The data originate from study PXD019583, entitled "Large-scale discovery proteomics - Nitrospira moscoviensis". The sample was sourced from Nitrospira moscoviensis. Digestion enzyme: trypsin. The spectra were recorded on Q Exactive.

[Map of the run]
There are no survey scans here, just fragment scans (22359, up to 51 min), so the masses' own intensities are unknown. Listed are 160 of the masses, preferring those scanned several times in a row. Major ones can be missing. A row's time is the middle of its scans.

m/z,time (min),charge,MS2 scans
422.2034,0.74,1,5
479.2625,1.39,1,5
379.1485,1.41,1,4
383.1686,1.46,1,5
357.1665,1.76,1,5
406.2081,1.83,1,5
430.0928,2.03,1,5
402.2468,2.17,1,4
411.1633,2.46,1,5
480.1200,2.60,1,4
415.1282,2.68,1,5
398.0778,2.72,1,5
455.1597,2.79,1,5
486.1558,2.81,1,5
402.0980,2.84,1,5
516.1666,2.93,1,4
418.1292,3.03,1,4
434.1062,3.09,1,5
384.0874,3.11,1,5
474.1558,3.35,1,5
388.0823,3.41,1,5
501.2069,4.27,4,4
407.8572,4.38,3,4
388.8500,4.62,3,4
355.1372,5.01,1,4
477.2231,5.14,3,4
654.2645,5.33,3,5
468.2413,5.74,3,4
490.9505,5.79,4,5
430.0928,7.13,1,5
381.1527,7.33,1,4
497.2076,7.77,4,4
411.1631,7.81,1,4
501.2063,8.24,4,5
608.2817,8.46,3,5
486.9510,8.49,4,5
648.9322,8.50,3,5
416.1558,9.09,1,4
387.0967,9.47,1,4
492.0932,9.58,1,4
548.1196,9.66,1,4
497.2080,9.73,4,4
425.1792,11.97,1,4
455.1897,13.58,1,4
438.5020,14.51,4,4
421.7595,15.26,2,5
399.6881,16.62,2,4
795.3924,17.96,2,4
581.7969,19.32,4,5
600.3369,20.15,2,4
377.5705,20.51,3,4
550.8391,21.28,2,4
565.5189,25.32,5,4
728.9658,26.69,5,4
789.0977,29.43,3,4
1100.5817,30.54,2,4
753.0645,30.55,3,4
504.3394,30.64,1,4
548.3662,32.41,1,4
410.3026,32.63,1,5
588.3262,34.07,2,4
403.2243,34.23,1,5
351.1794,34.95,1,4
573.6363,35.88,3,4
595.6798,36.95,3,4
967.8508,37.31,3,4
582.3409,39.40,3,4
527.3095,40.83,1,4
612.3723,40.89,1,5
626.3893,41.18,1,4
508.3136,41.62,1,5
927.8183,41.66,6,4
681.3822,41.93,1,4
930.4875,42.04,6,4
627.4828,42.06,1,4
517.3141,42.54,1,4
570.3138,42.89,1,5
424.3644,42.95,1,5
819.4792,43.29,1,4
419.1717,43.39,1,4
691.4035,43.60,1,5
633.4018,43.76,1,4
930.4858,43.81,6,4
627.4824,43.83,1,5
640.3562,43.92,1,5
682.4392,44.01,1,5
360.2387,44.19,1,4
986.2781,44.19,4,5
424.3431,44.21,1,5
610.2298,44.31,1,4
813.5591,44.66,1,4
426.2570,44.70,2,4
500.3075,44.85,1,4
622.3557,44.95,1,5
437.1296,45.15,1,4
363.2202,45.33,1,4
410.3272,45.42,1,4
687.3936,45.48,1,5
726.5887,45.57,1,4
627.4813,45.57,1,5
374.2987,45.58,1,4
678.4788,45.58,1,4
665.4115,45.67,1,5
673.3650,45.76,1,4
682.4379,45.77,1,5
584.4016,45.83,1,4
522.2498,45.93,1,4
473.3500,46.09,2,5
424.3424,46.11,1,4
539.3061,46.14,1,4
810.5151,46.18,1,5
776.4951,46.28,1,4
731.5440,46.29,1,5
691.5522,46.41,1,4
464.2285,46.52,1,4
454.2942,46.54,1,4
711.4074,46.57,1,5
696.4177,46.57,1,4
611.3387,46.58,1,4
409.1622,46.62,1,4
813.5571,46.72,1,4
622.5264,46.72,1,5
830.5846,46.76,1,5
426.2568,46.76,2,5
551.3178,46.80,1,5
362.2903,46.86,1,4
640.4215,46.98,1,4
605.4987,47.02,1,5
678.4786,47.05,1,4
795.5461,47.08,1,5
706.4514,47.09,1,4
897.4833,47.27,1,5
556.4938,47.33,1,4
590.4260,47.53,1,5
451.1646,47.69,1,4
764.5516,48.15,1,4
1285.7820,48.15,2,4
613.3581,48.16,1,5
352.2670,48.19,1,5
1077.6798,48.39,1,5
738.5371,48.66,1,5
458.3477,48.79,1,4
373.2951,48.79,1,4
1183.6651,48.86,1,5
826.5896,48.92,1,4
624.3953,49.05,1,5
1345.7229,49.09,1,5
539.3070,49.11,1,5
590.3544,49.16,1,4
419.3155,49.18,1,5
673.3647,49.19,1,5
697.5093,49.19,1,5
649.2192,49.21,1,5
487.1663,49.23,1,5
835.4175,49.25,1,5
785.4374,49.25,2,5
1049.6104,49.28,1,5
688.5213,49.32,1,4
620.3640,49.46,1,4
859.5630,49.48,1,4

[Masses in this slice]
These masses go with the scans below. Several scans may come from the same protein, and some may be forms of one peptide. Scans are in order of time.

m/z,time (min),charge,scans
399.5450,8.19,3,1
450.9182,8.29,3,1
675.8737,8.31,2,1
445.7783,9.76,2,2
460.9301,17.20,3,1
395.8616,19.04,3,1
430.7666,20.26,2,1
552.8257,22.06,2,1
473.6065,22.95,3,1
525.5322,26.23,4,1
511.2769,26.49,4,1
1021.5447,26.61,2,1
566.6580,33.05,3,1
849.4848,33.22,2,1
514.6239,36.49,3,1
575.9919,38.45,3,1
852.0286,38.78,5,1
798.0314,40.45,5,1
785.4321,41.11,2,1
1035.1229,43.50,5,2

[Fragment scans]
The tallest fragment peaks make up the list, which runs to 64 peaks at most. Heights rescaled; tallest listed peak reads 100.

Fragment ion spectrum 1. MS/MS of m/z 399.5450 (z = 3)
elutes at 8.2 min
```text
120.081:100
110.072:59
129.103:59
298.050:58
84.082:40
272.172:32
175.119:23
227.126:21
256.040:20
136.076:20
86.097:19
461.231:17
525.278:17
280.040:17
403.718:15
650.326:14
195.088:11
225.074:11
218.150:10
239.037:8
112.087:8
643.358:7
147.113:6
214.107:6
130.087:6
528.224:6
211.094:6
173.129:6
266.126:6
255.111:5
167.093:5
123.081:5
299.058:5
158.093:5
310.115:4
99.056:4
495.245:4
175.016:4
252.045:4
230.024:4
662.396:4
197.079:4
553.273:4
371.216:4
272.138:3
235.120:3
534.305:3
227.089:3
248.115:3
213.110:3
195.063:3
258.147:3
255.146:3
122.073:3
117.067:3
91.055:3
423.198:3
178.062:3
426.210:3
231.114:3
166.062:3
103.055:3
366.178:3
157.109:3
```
Best match: FKDRPGGYTR [0.99]
Source protein: Large ribosomal subunit protein bL17 (rplQ, A0A0K2GAN0)
Marked peaks: 120.081 imm(F), 84.082 imm(K-NH3), 175.119 y1, 136.076 imm(Y), 461.231 b8²⁺, 525.278 y9²⁺, 403.718 y7²⁺, 650.326 y6, 112.087 imm(R-NH3), 158.093 y1-NH3, 553.273 y5, 426.210 int(DRPG), 157.109 y1-H2O

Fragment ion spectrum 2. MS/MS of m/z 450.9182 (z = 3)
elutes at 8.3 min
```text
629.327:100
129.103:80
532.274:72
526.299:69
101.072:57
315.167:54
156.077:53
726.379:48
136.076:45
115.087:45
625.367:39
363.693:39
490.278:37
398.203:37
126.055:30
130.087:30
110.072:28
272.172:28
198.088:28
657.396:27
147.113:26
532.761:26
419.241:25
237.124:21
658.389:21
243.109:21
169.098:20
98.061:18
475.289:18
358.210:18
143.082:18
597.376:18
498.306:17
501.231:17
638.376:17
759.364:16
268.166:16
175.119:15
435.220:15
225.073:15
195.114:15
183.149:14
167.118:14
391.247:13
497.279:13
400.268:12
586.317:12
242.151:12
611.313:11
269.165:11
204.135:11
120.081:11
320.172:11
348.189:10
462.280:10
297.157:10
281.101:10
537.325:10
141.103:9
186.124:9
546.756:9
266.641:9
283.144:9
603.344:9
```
Best match: KTGAPAVPPPSGSGK [0.99]
Source protein: Large ribosomal subunit protein bL17 (rplQ, A0A0K2GAN0)
Marked peaks: 629.327 y7, 129.103 y1-H2O, 532.274 y6, 526.299 b6, 315.167 y7²⁺, 726.379 y8, 625.367 b7, 363.693 y8²⁺, 130.087 y1-NH3, 147.113 y1, 358.210 b4, 597.376 a7, 498.306 a6, 268.166 int(PAV), 435.220 y5, 611.313 y7-H2O, 269.165 b3-H2O, 204.135 y2, 348.189 y4, 297.157 int(GAPA), 186.124 y2-H2O, 266.641 y6²⁺

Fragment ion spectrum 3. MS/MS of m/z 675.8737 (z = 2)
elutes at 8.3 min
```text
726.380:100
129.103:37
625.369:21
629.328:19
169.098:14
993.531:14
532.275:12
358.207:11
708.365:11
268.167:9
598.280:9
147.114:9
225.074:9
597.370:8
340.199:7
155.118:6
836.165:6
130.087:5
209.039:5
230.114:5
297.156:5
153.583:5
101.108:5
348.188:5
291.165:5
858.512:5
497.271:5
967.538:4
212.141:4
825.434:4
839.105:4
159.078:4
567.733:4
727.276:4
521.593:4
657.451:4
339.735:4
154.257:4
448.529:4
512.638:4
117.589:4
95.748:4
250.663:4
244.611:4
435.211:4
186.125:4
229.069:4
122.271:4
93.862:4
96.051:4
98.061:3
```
Same neutral mass as scan 2, at another charge and at about the same time. Shared peaks include that scan's b4, b7, y1, y4, y6, y7 and y8.
Best match: KTGAPAVPPPSGSGK [0.99]
Source protein: Large ribosomal subunit protein bL17 (rplQ, A0A0K2GAN0)
Marked peaks: 726.380 y8, 129.103 y1-H2O, 625.369 b7, 629.328 y7, 169.098 int(AP), 993.531 y11, 532.275 y6, 358.207 b4, 708.365 y8-H2O, 268.167 int(PAV), 147.114 y1, 597.370 a7, 340.199 b4-H2O, 130.087 y1-NH3, 230.114 int(TGA), 297.156 int(GAPA), 101.108 a1, 348.188 y4, 291.165 y3, 497.271 y11²⁺, 212.141 b2-H2O, 825.434 y9, 159.078 int(TG), 186.125 y2-H2O

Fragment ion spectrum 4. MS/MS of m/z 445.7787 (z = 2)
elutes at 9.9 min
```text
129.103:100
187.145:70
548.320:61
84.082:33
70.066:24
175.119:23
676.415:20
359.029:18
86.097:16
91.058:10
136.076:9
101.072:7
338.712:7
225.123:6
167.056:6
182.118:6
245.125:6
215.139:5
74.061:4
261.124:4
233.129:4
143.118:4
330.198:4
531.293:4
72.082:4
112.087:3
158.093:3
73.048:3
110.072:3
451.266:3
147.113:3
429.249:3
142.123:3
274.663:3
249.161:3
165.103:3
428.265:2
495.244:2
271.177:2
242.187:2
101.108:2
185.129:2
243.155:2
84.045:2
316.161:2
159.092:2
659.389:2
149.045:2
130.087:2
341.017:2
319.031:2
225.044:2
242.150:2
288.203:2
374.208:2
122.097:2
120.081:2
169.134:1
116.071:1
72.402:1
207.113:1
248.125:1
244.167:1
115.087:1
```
Best match: TIKPYLR [0.99]
Source protein: Peroxiredoxin (bcp3, A0A0K2GCR5)
Marked peaks: 187.145 a2, 548.320 y4, 84.082 imm(K-NH3), 70.066 imm(P), 175.119 y1, 676.415 y5, 86.097 imm(L/I), 136.076 imm(Y), 338.712 y5²⁺, 215.139 b2, 74.061 a1, 261.124 int(PY), 233.129 int(PY-CO), 330.198 y5-NH3²⁺, 531.293 y4-NH3, 112.087 imm(R-NH3), 158.093 y1-NH3, 451.266 y3, 274.663 y4²⁺, 271.177 y2-NH3, 242.187 int(IK), 101.108 imm(K), 659.389 y5-NH3, 288.203 y2, 374.208 int(PYL)

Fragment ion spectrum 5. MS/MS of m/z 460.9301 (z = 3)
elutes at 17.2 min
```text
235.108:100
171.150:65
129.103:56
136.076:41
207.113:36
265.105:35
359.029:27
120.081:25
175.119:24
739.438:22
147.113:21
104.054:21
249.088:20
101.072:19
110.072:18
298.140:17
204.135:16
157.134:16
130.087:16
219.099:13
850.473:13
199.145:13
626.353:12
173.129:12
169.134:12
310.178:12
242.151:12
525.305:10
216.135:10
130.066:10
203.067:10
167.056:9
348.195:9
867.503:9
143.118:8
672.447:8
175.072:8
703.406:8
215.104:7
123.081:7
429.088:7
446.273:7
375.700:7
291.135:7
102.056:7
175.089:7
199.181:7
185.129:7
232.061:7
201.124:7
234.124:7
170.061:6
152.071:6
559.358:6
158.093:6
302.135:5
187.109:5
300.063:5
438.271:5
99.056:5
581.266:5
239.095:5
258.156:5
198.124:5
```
Best match: VVDSLQLTSKYK [0.99]
Source protein: Peroxiredoxin (bcp3, A0A0K2GCR5)
Marked peaks: 171.150 a2, 129.103 y1-H2O, 136.076 imm(Y), 739.438 y6, 147.113 y1, 101.072 imm(Q), 130.087 y1-NH3, 850.473 y7-NH3, 199.145 b2, 626.353 y5, 310.178 y2, 525.305 y4, 867.503 y7, 302.135 int(VDS), 438.271 y3

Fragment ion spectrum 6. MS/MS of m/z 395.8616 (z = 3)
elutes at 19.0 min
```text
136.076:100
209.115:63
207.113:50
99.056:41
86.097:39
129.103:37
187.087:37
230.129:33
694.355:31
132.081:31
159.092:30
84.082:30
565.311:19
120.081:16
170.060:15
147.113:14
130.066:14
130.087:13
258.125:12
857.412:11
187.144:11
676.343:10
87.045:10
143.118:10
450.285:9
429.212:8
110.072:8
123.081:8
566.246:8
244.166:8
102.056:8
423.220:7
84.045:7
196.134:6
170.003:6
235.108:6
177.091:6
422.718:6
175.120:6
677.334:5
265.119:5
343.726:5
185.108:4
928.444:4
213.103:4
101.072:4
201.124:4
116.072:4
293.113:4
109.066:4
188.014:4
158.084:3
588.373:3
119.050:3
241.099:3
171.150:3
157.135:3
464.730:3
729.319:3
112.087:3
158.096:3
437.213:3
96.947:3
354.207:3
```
Best match: AWAYEDRFK [0.95]
Source protein: Uncharacterized protein (NITMOv2_3422, A0A0K2GG25)
Marked peaks: 136.076 imm(Y), 129.103 y1-H2O, 230.129 a2, 694.355 y5, 159.092 imm(W), 84.082 imm(K-NH3), 565.311 y4, 120.081 imm(F), 147.113 y1, 130.087 y1-NH3, 258.125 b2, 857.412 y6, 676.343 y5-H2O, 450.285 y3, 429.212 y6²⁺, 102.056 imm(E), 84.045 imm(E-H2O), 677.334 y5-NH3, 928.444 y7, 464.730 y7²⁺, 112.087 imm(R-NH3)

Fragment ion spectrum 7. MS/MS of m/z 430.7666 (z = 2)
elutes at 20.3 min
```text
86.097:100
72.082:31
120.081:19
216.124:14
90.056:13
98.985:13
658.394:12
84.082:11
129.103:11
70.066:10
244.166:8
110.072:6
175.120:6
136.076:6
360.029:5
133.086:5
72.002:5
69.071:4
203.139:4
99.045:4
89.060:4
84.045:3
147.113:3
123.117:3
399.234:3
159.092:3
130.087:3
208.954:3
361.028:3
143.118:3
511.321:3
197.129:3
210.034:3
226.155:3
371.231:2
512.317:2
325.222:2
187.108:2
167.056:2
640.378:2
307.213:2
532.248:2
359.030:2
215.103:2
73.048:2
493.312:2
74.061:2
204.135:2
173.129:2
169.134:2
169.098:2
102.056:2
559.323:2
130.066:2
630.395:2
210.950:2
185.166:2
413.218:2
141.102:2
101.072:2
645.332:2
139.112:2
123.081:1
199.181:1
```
Best match: KPVVSFIA [0.50]
Source protein: Succinate--CoA ligase [ADP-forming] subunit alpha (sucD, A0A0K2G850), if the peptide is right
Marked peaks: 86.097 imm(L/I), 72.082 imm(V), 120.081 imm(F), 90.056 y1, 658.394 b6, 84.082 imm(K-NH3), 70.066 imm(P), 203.139 y2, 511.321 b5, 197.129 int(PV), 226.155 b2, 325.222 b3, 187.108 int(VS), 640.378 b6-H2O, 307.213 b3-H2O, 493.312 b5-H2O, 204.135 b4-NH3²⁺, 169.134 int(PV-CO), 169.098 int(VS-H2O), 630.395 a6

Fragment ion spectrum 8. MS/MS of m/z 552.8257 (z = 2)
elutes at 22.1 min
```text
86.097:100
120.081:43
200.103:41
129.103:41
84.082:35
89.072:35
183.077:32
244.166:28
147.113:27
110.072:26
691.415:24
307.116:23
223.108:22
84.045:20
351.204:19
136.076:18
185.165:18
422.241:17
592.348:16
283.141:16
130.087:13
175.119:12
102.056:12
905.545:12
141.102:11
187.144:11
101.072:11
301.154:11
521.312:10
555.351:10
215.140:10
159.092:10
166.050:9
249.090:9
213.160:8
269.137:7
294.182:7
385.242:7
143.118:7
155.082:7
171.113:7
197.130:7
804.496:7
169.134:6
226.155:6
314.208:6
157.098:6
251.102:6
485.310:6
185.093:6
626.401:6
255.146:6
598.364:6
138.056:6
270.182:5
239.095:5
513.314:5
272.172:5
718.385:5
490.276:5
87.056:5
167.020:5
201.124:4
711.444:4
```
Best match: AQTIVAVAGFK [0.99]
Source protein: Glycine--tRNA ligase beta subunit (glyS, A0A0K2GG37)
Marked peaks: 86.097 imm(L/I), 120.081 imm(F), 200.103 b2, 129.103 y1-H2O, 84.082 imm(K-NH3), 183.077 b2-NH3, 147.113 y1, 691.415 y7, 84.045 imm(Q-NH3), 351.204 y3, 185.165 int(IV-CO), 422.241 y4, 592.348 y6, 283.141 b3-H2O, 130.087 y1-NH3, 905.545 y9, 187.144 int(TI-CO), 101.072 imm(Q), 301.154 b3, 521.312 y5, 215.140 int(TI), 213.160 int(IV), 294.182 y2, 143.118 int(VA-CO), 171.113 int(VA), 197.130 int(TI-H2O), 804.496 y8, 314.208 int(TIV), 270.182 int(VAV)

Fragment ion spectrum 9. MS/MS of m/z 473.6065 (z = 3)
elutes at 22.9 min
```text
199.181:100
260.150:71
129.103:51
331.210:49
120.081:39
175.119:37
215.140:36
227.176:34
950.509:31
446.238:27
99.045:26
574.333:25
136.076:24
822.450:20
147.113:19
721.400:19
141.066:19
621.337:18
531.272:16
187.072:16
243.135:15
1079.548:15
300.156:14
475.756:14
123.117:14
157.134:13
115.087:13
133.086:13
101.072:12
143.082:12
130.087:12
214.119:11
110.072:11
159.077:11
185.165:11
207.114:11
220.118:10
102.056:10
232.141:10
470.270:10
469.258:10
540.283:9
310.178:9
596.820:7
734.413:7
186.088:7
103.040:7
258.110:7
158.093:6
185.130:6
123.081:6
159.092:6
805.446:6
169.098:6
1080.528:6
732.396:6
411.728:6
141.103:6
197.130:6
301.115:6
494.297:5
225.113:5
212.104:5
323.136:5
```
Best match: ILLEGATFKDVGR [0.99]
Source protein: Glycine--tRNA ligase beta subunit (glyS, A0A0K2GG37)
Marked peaks: 199.181 a2, 331.210 y3, 120.081 imm(F), 175.119 y1, 215.140 int(LE-CO), 227.176 b2, 950.509 y9, 446.238 y4, 574.333 y5, 822.450 y7, 721.400 y6, 531.272 y10-H2O²⁺, 187.072 int(EG), 243.135 int(LE), 1079.548 y10, 300.156 int(LEG), 475.756 y9²⁺, 159.077 int(EG-CO), 102.056 imm(E), 232.141 y2, 540.283 y10²⁺, 596.820 y11²⁺, 258.110 int(EGA), 158.093 y1-NH3, 411.728 y7²⁺

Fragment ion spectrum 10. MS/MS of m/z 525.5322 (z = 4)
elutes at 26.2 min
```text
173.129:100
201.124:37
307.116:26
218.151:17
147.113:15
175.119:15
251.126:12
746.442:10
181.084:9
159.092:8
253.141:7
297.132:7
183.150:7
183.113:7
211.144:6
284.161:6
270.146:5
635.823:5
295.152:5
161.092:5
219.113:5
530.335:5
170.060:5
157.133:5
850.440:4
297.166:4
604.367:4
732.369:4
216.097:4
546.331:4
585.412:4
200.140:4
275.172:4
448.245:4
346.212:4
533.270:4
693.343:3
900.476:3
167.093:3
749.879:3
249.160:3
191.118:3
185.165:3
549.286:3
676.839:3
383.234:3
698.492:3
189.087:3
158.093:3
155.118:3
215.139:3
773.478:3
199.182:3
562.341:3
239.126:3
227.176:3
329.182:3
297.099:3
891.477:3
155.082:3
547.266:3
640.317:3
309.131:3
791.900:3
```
Best match: SLVTSLLDH(cam)ERIETTEAK [0.45]; alternatively SLVTSLLDHERIE(cam)TTEAK [0.15]; alternatively SLVTSLLDHE(cam)RIETTEAK [0.15]
Source protein: Large ribosomal subunit protein bL17 (rplQ, A0A0K2GAN0), if the peptide is right
Marked peaks (best match): 173.129 a2, 201.124 b2, 218.151 y2, 147.113 y1, 183.113 b2-H2O, 635.823 y10²⁺, 161.092 int(TS-CO), 200.140 y2-H2O, 448.245 y4, 693.343 y11²⁺, 900.476 y15²⁺, 749.879 y12²⁺, 549.286 y5, 383.234 b4-H2O, 189.087 int(TS), 199.182 int(LL-CO), 227.176 int(LL), 329.182 y3-H2O

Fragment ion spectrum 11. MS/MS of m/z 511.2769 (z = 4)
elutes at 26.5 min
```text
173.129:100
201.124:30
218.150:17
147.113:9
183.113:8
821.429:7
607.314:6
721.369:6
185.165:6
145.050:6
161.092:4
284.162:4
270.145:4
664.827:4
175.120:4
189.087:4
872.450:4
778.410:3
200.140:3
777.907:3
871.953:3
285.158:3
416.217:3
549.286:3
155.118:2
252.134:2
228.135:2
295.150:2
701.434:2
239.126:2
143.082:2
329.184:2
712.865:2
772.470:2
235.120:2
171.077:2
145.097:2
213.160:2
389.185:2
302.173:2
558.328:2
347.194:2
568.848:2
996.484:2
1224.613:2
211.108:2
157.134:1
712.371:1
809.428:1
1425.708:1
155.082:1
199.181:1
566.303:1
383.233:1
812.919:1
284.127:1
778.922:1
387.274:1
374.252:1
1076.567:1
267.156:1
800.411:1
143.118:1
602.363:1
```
Best match: SLVTSLLDHERIETTEAK [0.99]
Source protein: Large ribosomal subunit protein bL17 (rplQ, A0A0K2GAN0)
Marked peaks: 173.129 a2, 201.124 b2, 218.150 y2, 147.113 y1, 183.113 b2-H2O, 821.429 y14²⁺, 607.314 y10²⁺, 721.369 y12²⁺, 185.165 int(LV-CO), 161.092 int(TS-CO), 284.162 int(TSL-H2O), 664.827 y11²⁺, 189.087 int(TS), 872.450 y15²⁺ iso1, 778.410 y13²⁺ iso1, 200.140 y2-H2O, 777.907 y13²⁺, 871.953 y15²⁺, 549.286 y5, 329.184 y3-H2O, 171.077 int(TS-H2O), 213.160 int(LV), 302.173 int(TSL), 347.194 y3, 712.371 y12-H2O²⁺, 383.233 b4-H2O, 812.919 y14-NH3²⁺, 1076.567 y9
Probable co-eluting peptide: VQGIPGPLAVLDKAR, charge 3, m/z 511.98; its peaks: 175.120 y1, 228.135 b2, 285.158 b3, 374.252 y3, 602.363 y5, 701.434 y6, 772.470 y7

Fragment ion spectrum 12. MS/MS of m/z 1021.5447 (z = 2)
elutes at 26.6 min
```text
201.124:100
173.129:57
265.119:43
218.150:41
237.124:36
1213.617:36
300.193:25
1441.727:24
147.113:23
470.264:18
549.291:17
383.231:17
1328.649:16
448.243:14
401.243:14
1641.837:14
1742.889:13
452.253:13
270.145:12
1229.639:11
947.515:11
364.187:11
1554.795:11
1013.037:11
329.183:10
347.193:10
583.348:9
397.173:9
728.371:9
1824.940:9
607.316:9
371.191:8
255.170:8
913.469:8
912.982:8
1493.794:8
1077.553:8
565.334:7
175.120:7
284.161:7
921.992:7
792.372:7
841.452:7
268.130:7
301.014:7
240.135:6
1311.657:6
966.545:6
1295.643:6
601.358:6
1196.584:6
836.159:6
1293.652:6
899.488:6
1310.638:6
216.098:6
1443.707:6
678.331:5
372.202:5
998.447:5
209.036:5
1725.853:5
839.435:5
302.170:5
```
Same neutral mass as scan 11, at another charge and at about the same time. Shared peaks include scan 11's b2, y1, y2, y3, y5 and y10²⁺.
Best match: SLVTSLLDHERIETTEAK [0.99]
Source protein: Large ribosomal subunit protein bL17 (rplQ, A0A0K2GAN0)
Marked peaks: 201.124 b2, 173.129 a2, 218.150 y2, 1213.617 y10, 300.193 b3, 1441.727 y12, 147.113 y1, 470.264 b5-H2O, 549.291 y5, 383.231 b4-H2O, 1328.649 y11, 448.243 y4, 401.243 b4, 1641.837 y14, 1742.889 y15, 947.515 y8, 1554.795 y13, 1013.037 prec-NH3²⁺, 329.183 y3-H2O, 347.193 y3, 583.348 b6-H2O, 1824.940 b16, 607.316 y10²⁺, 912.982 b16²⁺, 1493.794 b13, 1077.553 b10-H2O, 284.161 int(TSL-H2O), 601.358 b6, 1196.584 y10-NH3, 1310.638 y11-H2O, 678.331 y6, 1725.853 y15-NH3, 839.435 b15-H2O²⁺, 302.170 int(TSL)

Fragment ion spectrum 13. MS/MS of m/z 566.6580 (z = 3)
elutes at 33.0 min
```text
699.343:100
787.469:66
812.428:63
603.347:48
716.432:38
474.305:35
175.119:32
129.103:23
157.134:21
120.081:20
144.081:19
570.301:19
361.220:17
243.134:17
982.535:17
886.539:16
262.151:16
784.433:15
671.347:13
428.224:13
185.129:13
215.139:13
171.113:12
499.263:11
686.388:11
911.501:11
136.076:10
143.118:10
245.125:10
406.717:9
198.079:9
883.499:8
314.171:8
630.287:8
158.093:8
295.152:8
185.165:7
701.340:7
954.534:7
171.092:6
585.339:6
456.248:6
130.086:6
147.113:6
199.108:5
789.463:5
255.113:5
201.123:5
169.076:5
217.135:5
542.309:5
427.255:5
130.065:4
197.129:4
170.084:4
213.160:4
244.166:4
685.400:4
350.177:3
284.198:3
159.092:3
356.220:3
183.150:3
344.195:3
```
Best match: RVGDAAELVAIELVSR [0.99]
Source protein: Large ribosomal subunit protein bL17 (rplQ, A0A0K2GAN0)
Marked peaks: 699.343 b7, 787.469 y7, 812.428 b8, 603.347 y5, 716.432 y6, 474.305 y4, 175.119 y1, 157.134 int(AI-CO), 570.301 b6, 361.220 y3, 243.134 int(EL), 982.535 b10, 886.539 y8, 262.151 y2, 784.433 a8, 671.347 a7, 428.224 b4, 185.129 int(AI), 215.139 int(EL-CO), 171.113 int(VA), 499.263 b5, 911.501 b9, 143.118 int(VA-CO), 245.125 y2-NH3, 406.717 b8²⁺, 883.499 a9, 314.171 int(AEL), 158.093 y1-NH3, 185.165 int(LV-CO), 954.534 a10, 585.339 y5-H2O, 456.248 b9²⁺, 542.309 a6, 427.255 int(AIEL), 213.160 int(LV), 350.177 b7²⁺, 284.198 int(LVA), 356.220 int(IEL), 344.195 y3-NH3

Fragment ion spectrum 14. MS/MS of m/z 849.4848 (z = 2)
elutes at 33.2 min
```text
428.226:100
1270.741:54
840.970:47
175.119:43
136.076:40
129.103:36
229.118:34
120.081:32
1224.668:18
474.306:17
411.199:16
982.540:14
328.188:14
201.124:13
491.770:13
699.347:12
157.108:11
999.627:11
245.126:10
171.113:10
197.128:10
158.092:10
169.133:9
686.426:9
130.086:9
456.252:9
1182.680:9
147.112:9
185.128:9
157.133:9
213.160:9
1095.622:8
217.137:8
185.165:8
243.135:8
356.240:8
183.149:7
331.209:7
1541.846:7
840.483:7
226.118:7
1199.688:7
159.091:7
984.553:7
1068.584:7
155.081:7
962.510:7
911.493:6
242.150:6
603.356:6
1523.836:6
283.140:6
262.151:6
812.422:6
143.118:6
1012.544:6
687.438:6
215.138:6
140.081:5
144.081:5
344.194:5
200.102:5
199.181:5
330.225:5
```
Same neutral mass as scan 13, at another charge and at about the same time. The peaks in common include scan 13's b8, b9, b9²⁺, b10, y1, y2, y4 and y5.
Best match: RVGDAAELVAIELVSR [0.99]
Source protein: Large ribosomal subunit protein bL17 (rplQ, A0A0K2GAN0)
Marked peaks: 428.226 b4, 1270.741 y12, 840.970 prec-NH3²⁺, 175.119 y1, 1224.668 b12, 474.306 y4, 411.199 b4-NH3, 982.540 b10, 491.770 b10²⁺, 699.347 b7, 157.108 y1-H2O, 999.627 y9, 245.126 y2-NH3, 171.113 int(VA), 158.092 y1-NH3, 456.252 b9²⁺, 1182.680 y11-NH3, 185.128 int(AI), 157.133 int(AI-CO), 213.160 int(LV), 1095.622 b11, 185.165 int(LV-CO), 243.135 int(EL), 1541.846 y15, 840.483 prec-H2O²⁺, 1199.688 y11, 911.493 b9, 603.356 y5, 1523.836 b15, 262.151 y2, 812.422 b8, 143.118 int(VA-CO), 215.138 int(EL-CO), 344.194 y3-NH3

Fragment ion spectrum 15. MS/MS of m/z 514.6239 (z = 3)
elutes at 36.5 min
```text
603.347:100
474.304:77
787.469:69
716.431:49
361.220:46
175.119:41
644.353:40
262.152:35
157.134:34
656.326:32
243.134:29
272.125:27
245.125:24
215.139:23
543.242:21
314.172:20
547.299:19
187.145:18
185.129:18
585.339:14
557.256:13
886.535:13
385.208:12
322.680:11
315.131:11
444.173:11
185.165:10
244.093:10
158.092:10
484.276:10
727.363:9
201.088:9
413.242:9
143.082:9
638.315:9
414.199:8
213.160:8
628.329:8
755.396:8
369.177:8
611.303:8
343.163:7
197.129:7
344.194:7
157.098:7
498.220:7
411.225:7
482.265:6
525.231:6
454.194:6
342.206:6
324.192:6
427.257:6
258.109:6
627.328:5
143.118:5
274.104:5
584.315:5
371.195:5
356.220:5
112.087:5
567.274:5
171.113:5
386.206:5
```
Against scan 13, the neutral mass is about 156.10 Da lighter. Shared peaks include that scan's y1, y2, y3, y4, y5, y6, y7 and y8. Shifted by that mass: scan 13's b4 to 272.125 (b3 here), b5 to 343.163 (b4 here), b6 to 414.199 (b5 here), b7 to 543.242 (b6 here), b8 to 656.326 (b7 here).
Best match: VGDAAELVAIELVSR [0.99]
Source protein: Large ribosomal subunit protein bL17 (rplQ, A0A0K2GAN0)
Marked peaks: 603.347 y5, 474.304 y4, 787.469 y7, 716.431 y6, 361.220 y3, 175.119 y1, 262.152 y2, 157.134 int(AI-CO), 656.326 b7, 243.134 int(EL), 272.125 b3, 245.125 y2-NH3, 215.139 int(EL-CO), 543.242 b6, 314.172 int(AEL), 185.129 int(AI), 585.339 y5-H2O, 886.535 y8, 385.208 int(AAEL), 315.131 int(GDAA), 185.165 int(LV-CO), 244.093 int(GDA), 158.092 y1-NH3, 201.088 int(AE), 413.242 int(AELV), 143.082 int(AA), 638.315 b7-H2O, 414.199 b5, 213.160 int(LV), 628.329 a7, 755.396 b8, 343.163 b4, 344.194 y3-NH3, 157.098 b2, 525.231 b6-H2O, 342.206 int(ELV), 324.192 int(ELV-H2O), 427.257 int(AIEL), 258.109 int(DAA), 143.118 int(VA-CO), 356.220 int(IEL), 112.087 imm(R-NH3), 171.113 int(VA), 386.206 a5

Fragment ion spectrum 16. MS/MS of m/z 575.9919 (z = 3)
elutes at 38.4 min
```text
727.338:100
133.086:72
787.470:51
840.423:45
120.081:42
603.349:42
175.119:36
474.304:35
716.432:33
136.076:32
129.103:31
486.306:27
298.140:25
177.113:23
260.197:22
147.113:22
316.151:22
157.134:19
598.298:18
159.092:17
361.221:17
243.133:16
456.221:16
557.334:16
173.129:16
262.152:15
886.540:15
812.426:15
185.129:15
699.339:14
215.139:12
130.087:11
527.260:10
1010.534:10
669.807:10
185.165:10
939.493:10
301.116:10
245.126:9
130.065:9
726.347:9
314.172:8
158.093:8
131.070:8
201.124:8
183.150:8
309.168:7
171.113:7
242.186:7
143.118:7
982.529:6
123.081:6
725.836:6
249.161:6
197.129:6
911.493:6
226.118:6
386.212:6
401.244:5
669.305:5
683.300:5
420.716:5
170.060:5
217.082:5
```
Compared with scan 14, this peptide measures about 28.00 Da heavier. Recurring here: that scan's y1, y2, y4 and y5. Shifted by that mass: scan 14's b4 to 456.221, b7 to 727.338, b8 to 840.423, b9 to 939.493, b10 to 1010.534.
Best match: (fo)-RVGDAAELVAIELVSR [0.80]
Source protein: Large ribosomal subunit protein bL17 (rplQ, A0A0K2GAN0), if the peptide is right
Marked peaks: 727.338 b7, 787.470 y7, 840.423 b8, 603.349 y5, 175.119 y1, 474.304 y4, 716.432 y6, 157.134 int(AI-CO), 598.298 b6, 361.221 y3, 243.133 int(EL), 456.221 b4, 262.152 y2, 886.540 y8, 812.426 a8, 185.129 int(AI), 699.339 a7, 215.139 int(EL-CO), 527.260 b5, 1010.534 b10, 939.493 b9, 245.126 y2-NH3, 314.172 int(AEL), 158.093 y1-NH3, 171.113 int(VA), 143.118 int(VA-CO), 982.529 a10, 911.493 a9, 420.716 b8²⁺

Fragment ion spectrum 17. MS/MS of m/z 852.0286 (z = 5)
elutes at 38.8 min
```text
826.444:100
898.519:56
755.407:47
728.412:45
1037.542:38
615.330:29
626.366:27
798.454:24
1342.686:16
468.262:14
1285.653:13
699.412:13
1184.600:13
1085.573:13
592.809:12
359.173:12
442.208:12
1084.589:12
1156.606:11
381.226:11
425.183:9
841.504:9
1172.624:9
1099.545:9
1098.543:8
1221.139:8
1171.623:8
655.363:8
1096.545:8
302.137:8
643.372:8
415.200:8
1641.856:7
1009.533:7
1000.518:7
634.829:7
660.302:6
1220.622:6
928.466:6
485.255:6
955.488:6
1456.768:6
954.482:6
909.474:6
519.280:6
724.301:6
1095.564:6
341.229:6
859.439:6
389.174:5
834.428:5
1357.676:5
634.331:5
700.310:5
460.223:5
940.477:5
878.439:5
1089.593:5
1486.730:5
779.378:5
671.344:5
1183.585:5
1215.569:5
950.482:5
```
Best match: ALRLGDEAPNFTAETTEGTINFHEWLGNSWGILFSHPK [0.99]
Source protein: Peroxiredoxin (bcp3, A0A0K2GCR5)
Marked peaks: 826.444 b8, 898.519 y8, 755.407 b7, 728.412 y6, 1037.542 b10, 615.330 y5, 626.366 b6, 798.454 a8, 1342.686 y12, 468.262 y4, 1285.653 b12, 1184.600 b11, 592.809 b11²⁺, 359.173 int(PNF), 1084.589 y9, 381.226 y3, 841.504 y7, 1172.624 y10 iso1, 1171.623 y10, 302.137 int(TAE), 1641.856 y14, 634.829 b12-NH3²⁺, 660.302 int(PNFTAE), 1220.622 y21²⁺, 485.255 int(LFSH), 954.482 y16²⁺, 519.280 b10²⁺, 341.229 b3, 634.331 b12-H2O²⁺, 460.223 int(PNFT), 1183.585 y20-NH3²⁺

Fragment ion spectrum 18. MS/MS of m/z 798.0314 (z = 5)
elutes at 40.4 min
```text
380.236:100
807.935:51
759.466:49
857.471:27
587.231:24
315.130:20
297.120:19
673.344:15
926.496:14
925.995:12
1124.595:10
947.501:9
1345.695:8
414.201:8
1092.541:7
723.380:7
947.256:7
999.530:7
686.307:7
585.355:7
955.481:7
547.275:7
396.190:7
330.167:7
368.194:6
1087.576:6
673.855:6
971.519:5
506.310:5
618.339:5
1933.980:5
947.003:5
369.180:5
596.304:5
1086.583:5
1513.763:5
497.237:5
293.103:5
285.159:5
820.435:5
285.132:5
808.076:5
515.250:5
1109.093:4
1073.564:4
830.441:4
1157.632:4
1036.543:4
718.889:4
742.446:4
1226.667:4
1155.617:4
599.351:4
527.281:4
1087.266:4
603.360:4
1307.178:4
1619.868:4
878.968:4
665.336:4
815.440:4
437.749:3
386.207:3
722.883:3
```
Best match: TVEGQVLSLADRLDSLAAFFHVGIVPTGSEDPFALRR picked at isotope +2 [0.90]
Source protein: Glycine--tRNA ligase beta subunit (glyS, A0A0K2GG37)
Marked peaks: 380.236 y6²⁺, 807.935 y15²⁺, 759.466 y6, 857.471 y16²⁺, 587.231 int(PTGSED), 315.130 int(EGQ), 297.120 int(EGQ-H2O), 673.344 y12²⁺, 926.496 y17²⁺ iso1, 925.995 y17²⁺, 1345.695 y12, 414.201 int(VEGQ), 723.380 y13²⁺ iso1, 999.530 y18²⁺, 585.355 int(PFALR), 330.167 b3, 369.180 b4-H2O, 596.304 b6-H2O, 1086.583 y30³⁺, 497.237 b5-H2O, 515.250 b5, 742.446 y6-NH3, 437.749 y7²⁺, 722.883 y13²⁺

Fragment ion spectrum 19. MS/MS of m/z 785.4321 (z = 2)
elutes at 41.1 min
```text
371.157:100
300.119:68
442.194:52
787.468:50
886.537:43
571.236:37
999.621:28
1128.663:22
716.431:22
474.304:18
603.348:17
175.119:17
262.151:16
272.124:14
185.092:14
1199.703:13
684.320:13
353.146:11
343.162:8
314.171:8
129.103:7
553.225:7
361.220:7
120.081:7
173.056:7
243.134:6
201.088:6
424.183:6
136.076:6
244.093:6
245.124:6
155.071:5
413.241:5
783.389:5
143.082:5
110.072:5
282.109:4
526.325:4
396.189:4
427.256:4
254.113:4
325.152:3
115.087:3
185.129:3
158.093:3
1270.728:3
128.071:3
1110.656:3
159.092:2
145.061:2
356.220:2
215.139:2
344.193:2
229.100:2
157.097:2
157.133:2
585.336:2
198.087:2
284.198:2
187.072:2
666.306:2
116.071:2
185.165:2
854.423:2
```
Relative to scan 15, this peptide measures about 28.00 Da heavier. Recurring here: that scan's y1, y2, y3, y4, y5, y6, y7 and y8. Moved by the same mass: scan 15's b2 to 185.092, b3 to 300.119, b4 to 371.157, b5 to 442.194, b6 to 571.236.
Best match: (fo)-VGDAAELVAIELVSR [0.90]
Source protein: Large ribosomal subunit protein bL17 (rplQ, A0A0K2GAN0)
Marked peaks: 371.157 b4, 300.119 b3, 442.194 b5, 787.468 y7, 886.537 y8, 571.236 b6, 999.621 y9, 1128.663 y10, 716.431 y6, 474.304 y4, 603.348 y5, 175.119 y1, 262.151 y2, 272.124 a3, 185.092 b2, 1199.703 y11, 684.320 b7, 353.146 b4-H2O, 343.162 a4, 314.171 int(AEL), 553.225 b6-H2O, 361.220 y3, 173.056 int(GD), 243.134 int(EL), 201.088 int(AE), 424.183 b5-H2O, 244.093 int(GDA), 245.124 y2-NH3, 413.241 int(AELV), 783.389 b8, 143.082 int(AA), 282.109 b3-H2O, 427.256 int(AIEL), 115.087 int(AA-CO), 185.129 int(AI), 158.093 y1-NH3, 1270.728 y12, 128.071 b1, 1110.656 y10-H2O, 145.061 int(GD-CO), 356.220 int(IEL), 215.139 int(EL-CO), 344.193 y3-NH3, 157.097 a2, 157.133 int(AI-CO), 585.336 y5-H2O, 284.198 int(LVA), 187.072 int(DA), 666.306 b7-H2O, 854.423 b9

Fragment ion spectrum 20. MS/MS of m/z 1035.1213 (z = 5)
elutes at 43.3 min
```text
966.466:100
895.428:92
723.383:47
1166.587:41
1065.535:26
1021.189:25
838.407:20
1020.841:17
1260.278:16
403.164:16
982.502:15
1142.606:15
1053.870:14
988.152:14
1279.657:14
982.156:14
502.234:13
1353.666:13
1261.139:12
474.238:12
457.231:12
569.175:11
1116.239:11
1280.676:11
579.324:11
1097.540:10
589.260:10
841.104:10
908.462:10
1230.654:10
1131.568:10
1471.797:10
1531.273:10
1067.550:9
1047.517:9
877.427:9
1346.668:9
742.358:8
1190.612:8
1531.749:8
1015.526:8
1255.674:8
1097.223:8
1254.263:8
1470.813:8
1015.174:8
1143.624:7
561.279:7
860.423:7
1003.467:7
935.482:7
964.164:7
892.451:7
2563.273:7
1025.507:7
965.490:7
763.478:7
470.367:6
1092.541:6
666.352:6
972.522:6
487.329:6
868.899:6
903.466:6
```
Best match: unknown

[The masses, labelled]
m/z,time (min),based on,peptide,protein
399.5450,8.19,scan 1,FKDRPGGYTR,rplQ
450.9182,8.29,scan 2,KTGAPAVPPPSGSGK,rplQ
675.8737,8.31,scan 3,KTGAPAVPPPSGSGK,rplQ
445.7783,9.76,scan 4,TIKPYLR,bcp3
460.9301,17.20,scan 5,VVDSLQLTSKYK,bcp3
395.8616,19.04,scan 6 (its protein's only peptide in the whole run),AWAYEDRFK,Uncharacterized protein (A0A0K2GG25) (rests on one peptide)
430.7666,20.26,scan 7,KPVVSFIA (uncertain),"sucD, if the peptide is right"
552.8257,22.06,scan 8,AQTIVAVAGFK,glyS
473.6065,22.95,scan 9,ILLEGATFKDVGR,glyS
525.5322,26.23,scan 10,SLVTSLLDH(cam)ERIETTEAK (only a guess),"rplQ, if the peptide is right"
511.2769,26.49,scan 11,SLVTSLLDHERIETTEAK,rplQ
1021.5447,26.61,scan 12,SLVTSLLDHERIETTEAK,rplQ
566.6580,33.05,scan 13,RVGDAAELVAIELVSR,rplQ
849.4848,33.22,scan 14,RVGDAAELVAIELVSR,rplQ
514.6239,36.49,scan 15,VGDAAELVAIELVSR,rplQ
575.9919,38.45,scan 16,(fo)-RVGDAAELVAIELVSR (uncertain),"rplQ, if the peptide is right"
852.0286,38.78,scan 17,ALRLGDEAPNFTAETTEGTINFHEWLGNSWGILFSHPK,bcp3
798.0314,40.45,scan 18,TVEGQVLSLADRLDSLAAFFHVGIVPTGSEDPFALRR picked at isotope +2,glyS
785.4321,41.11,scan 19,(fo)-VGDAAELVAIELVSR,rplQ
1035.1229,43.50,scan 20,unlabelled,-

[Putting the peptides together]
- Scans 1, 2, 3, 11, 12, 13, 14, 15 and 19: 5 peptides of Large ribosomal subunit protein bL17 (rplQ, A0A0K2GAN0). These scans cover residues 23-40, 87-96, 103-118 and 126-140 of its 142 residues. Scans 10 and 16 may belong here too.
- Scans 4, 5 and 17: 3 peptides of Peroxiredoxin (bcp3, A0A0K2GCR5). These scans cover residues 2-39, 153-164 and 198-204 of its 211 residues.
- Scans 8, 9 and 18: 3 peptides of Glycine--tRNA ligase beta subunit (glyS, A0A0K2GG37). These scans cover residues 481-517, 525-537 and 542-552 of its 736 residues.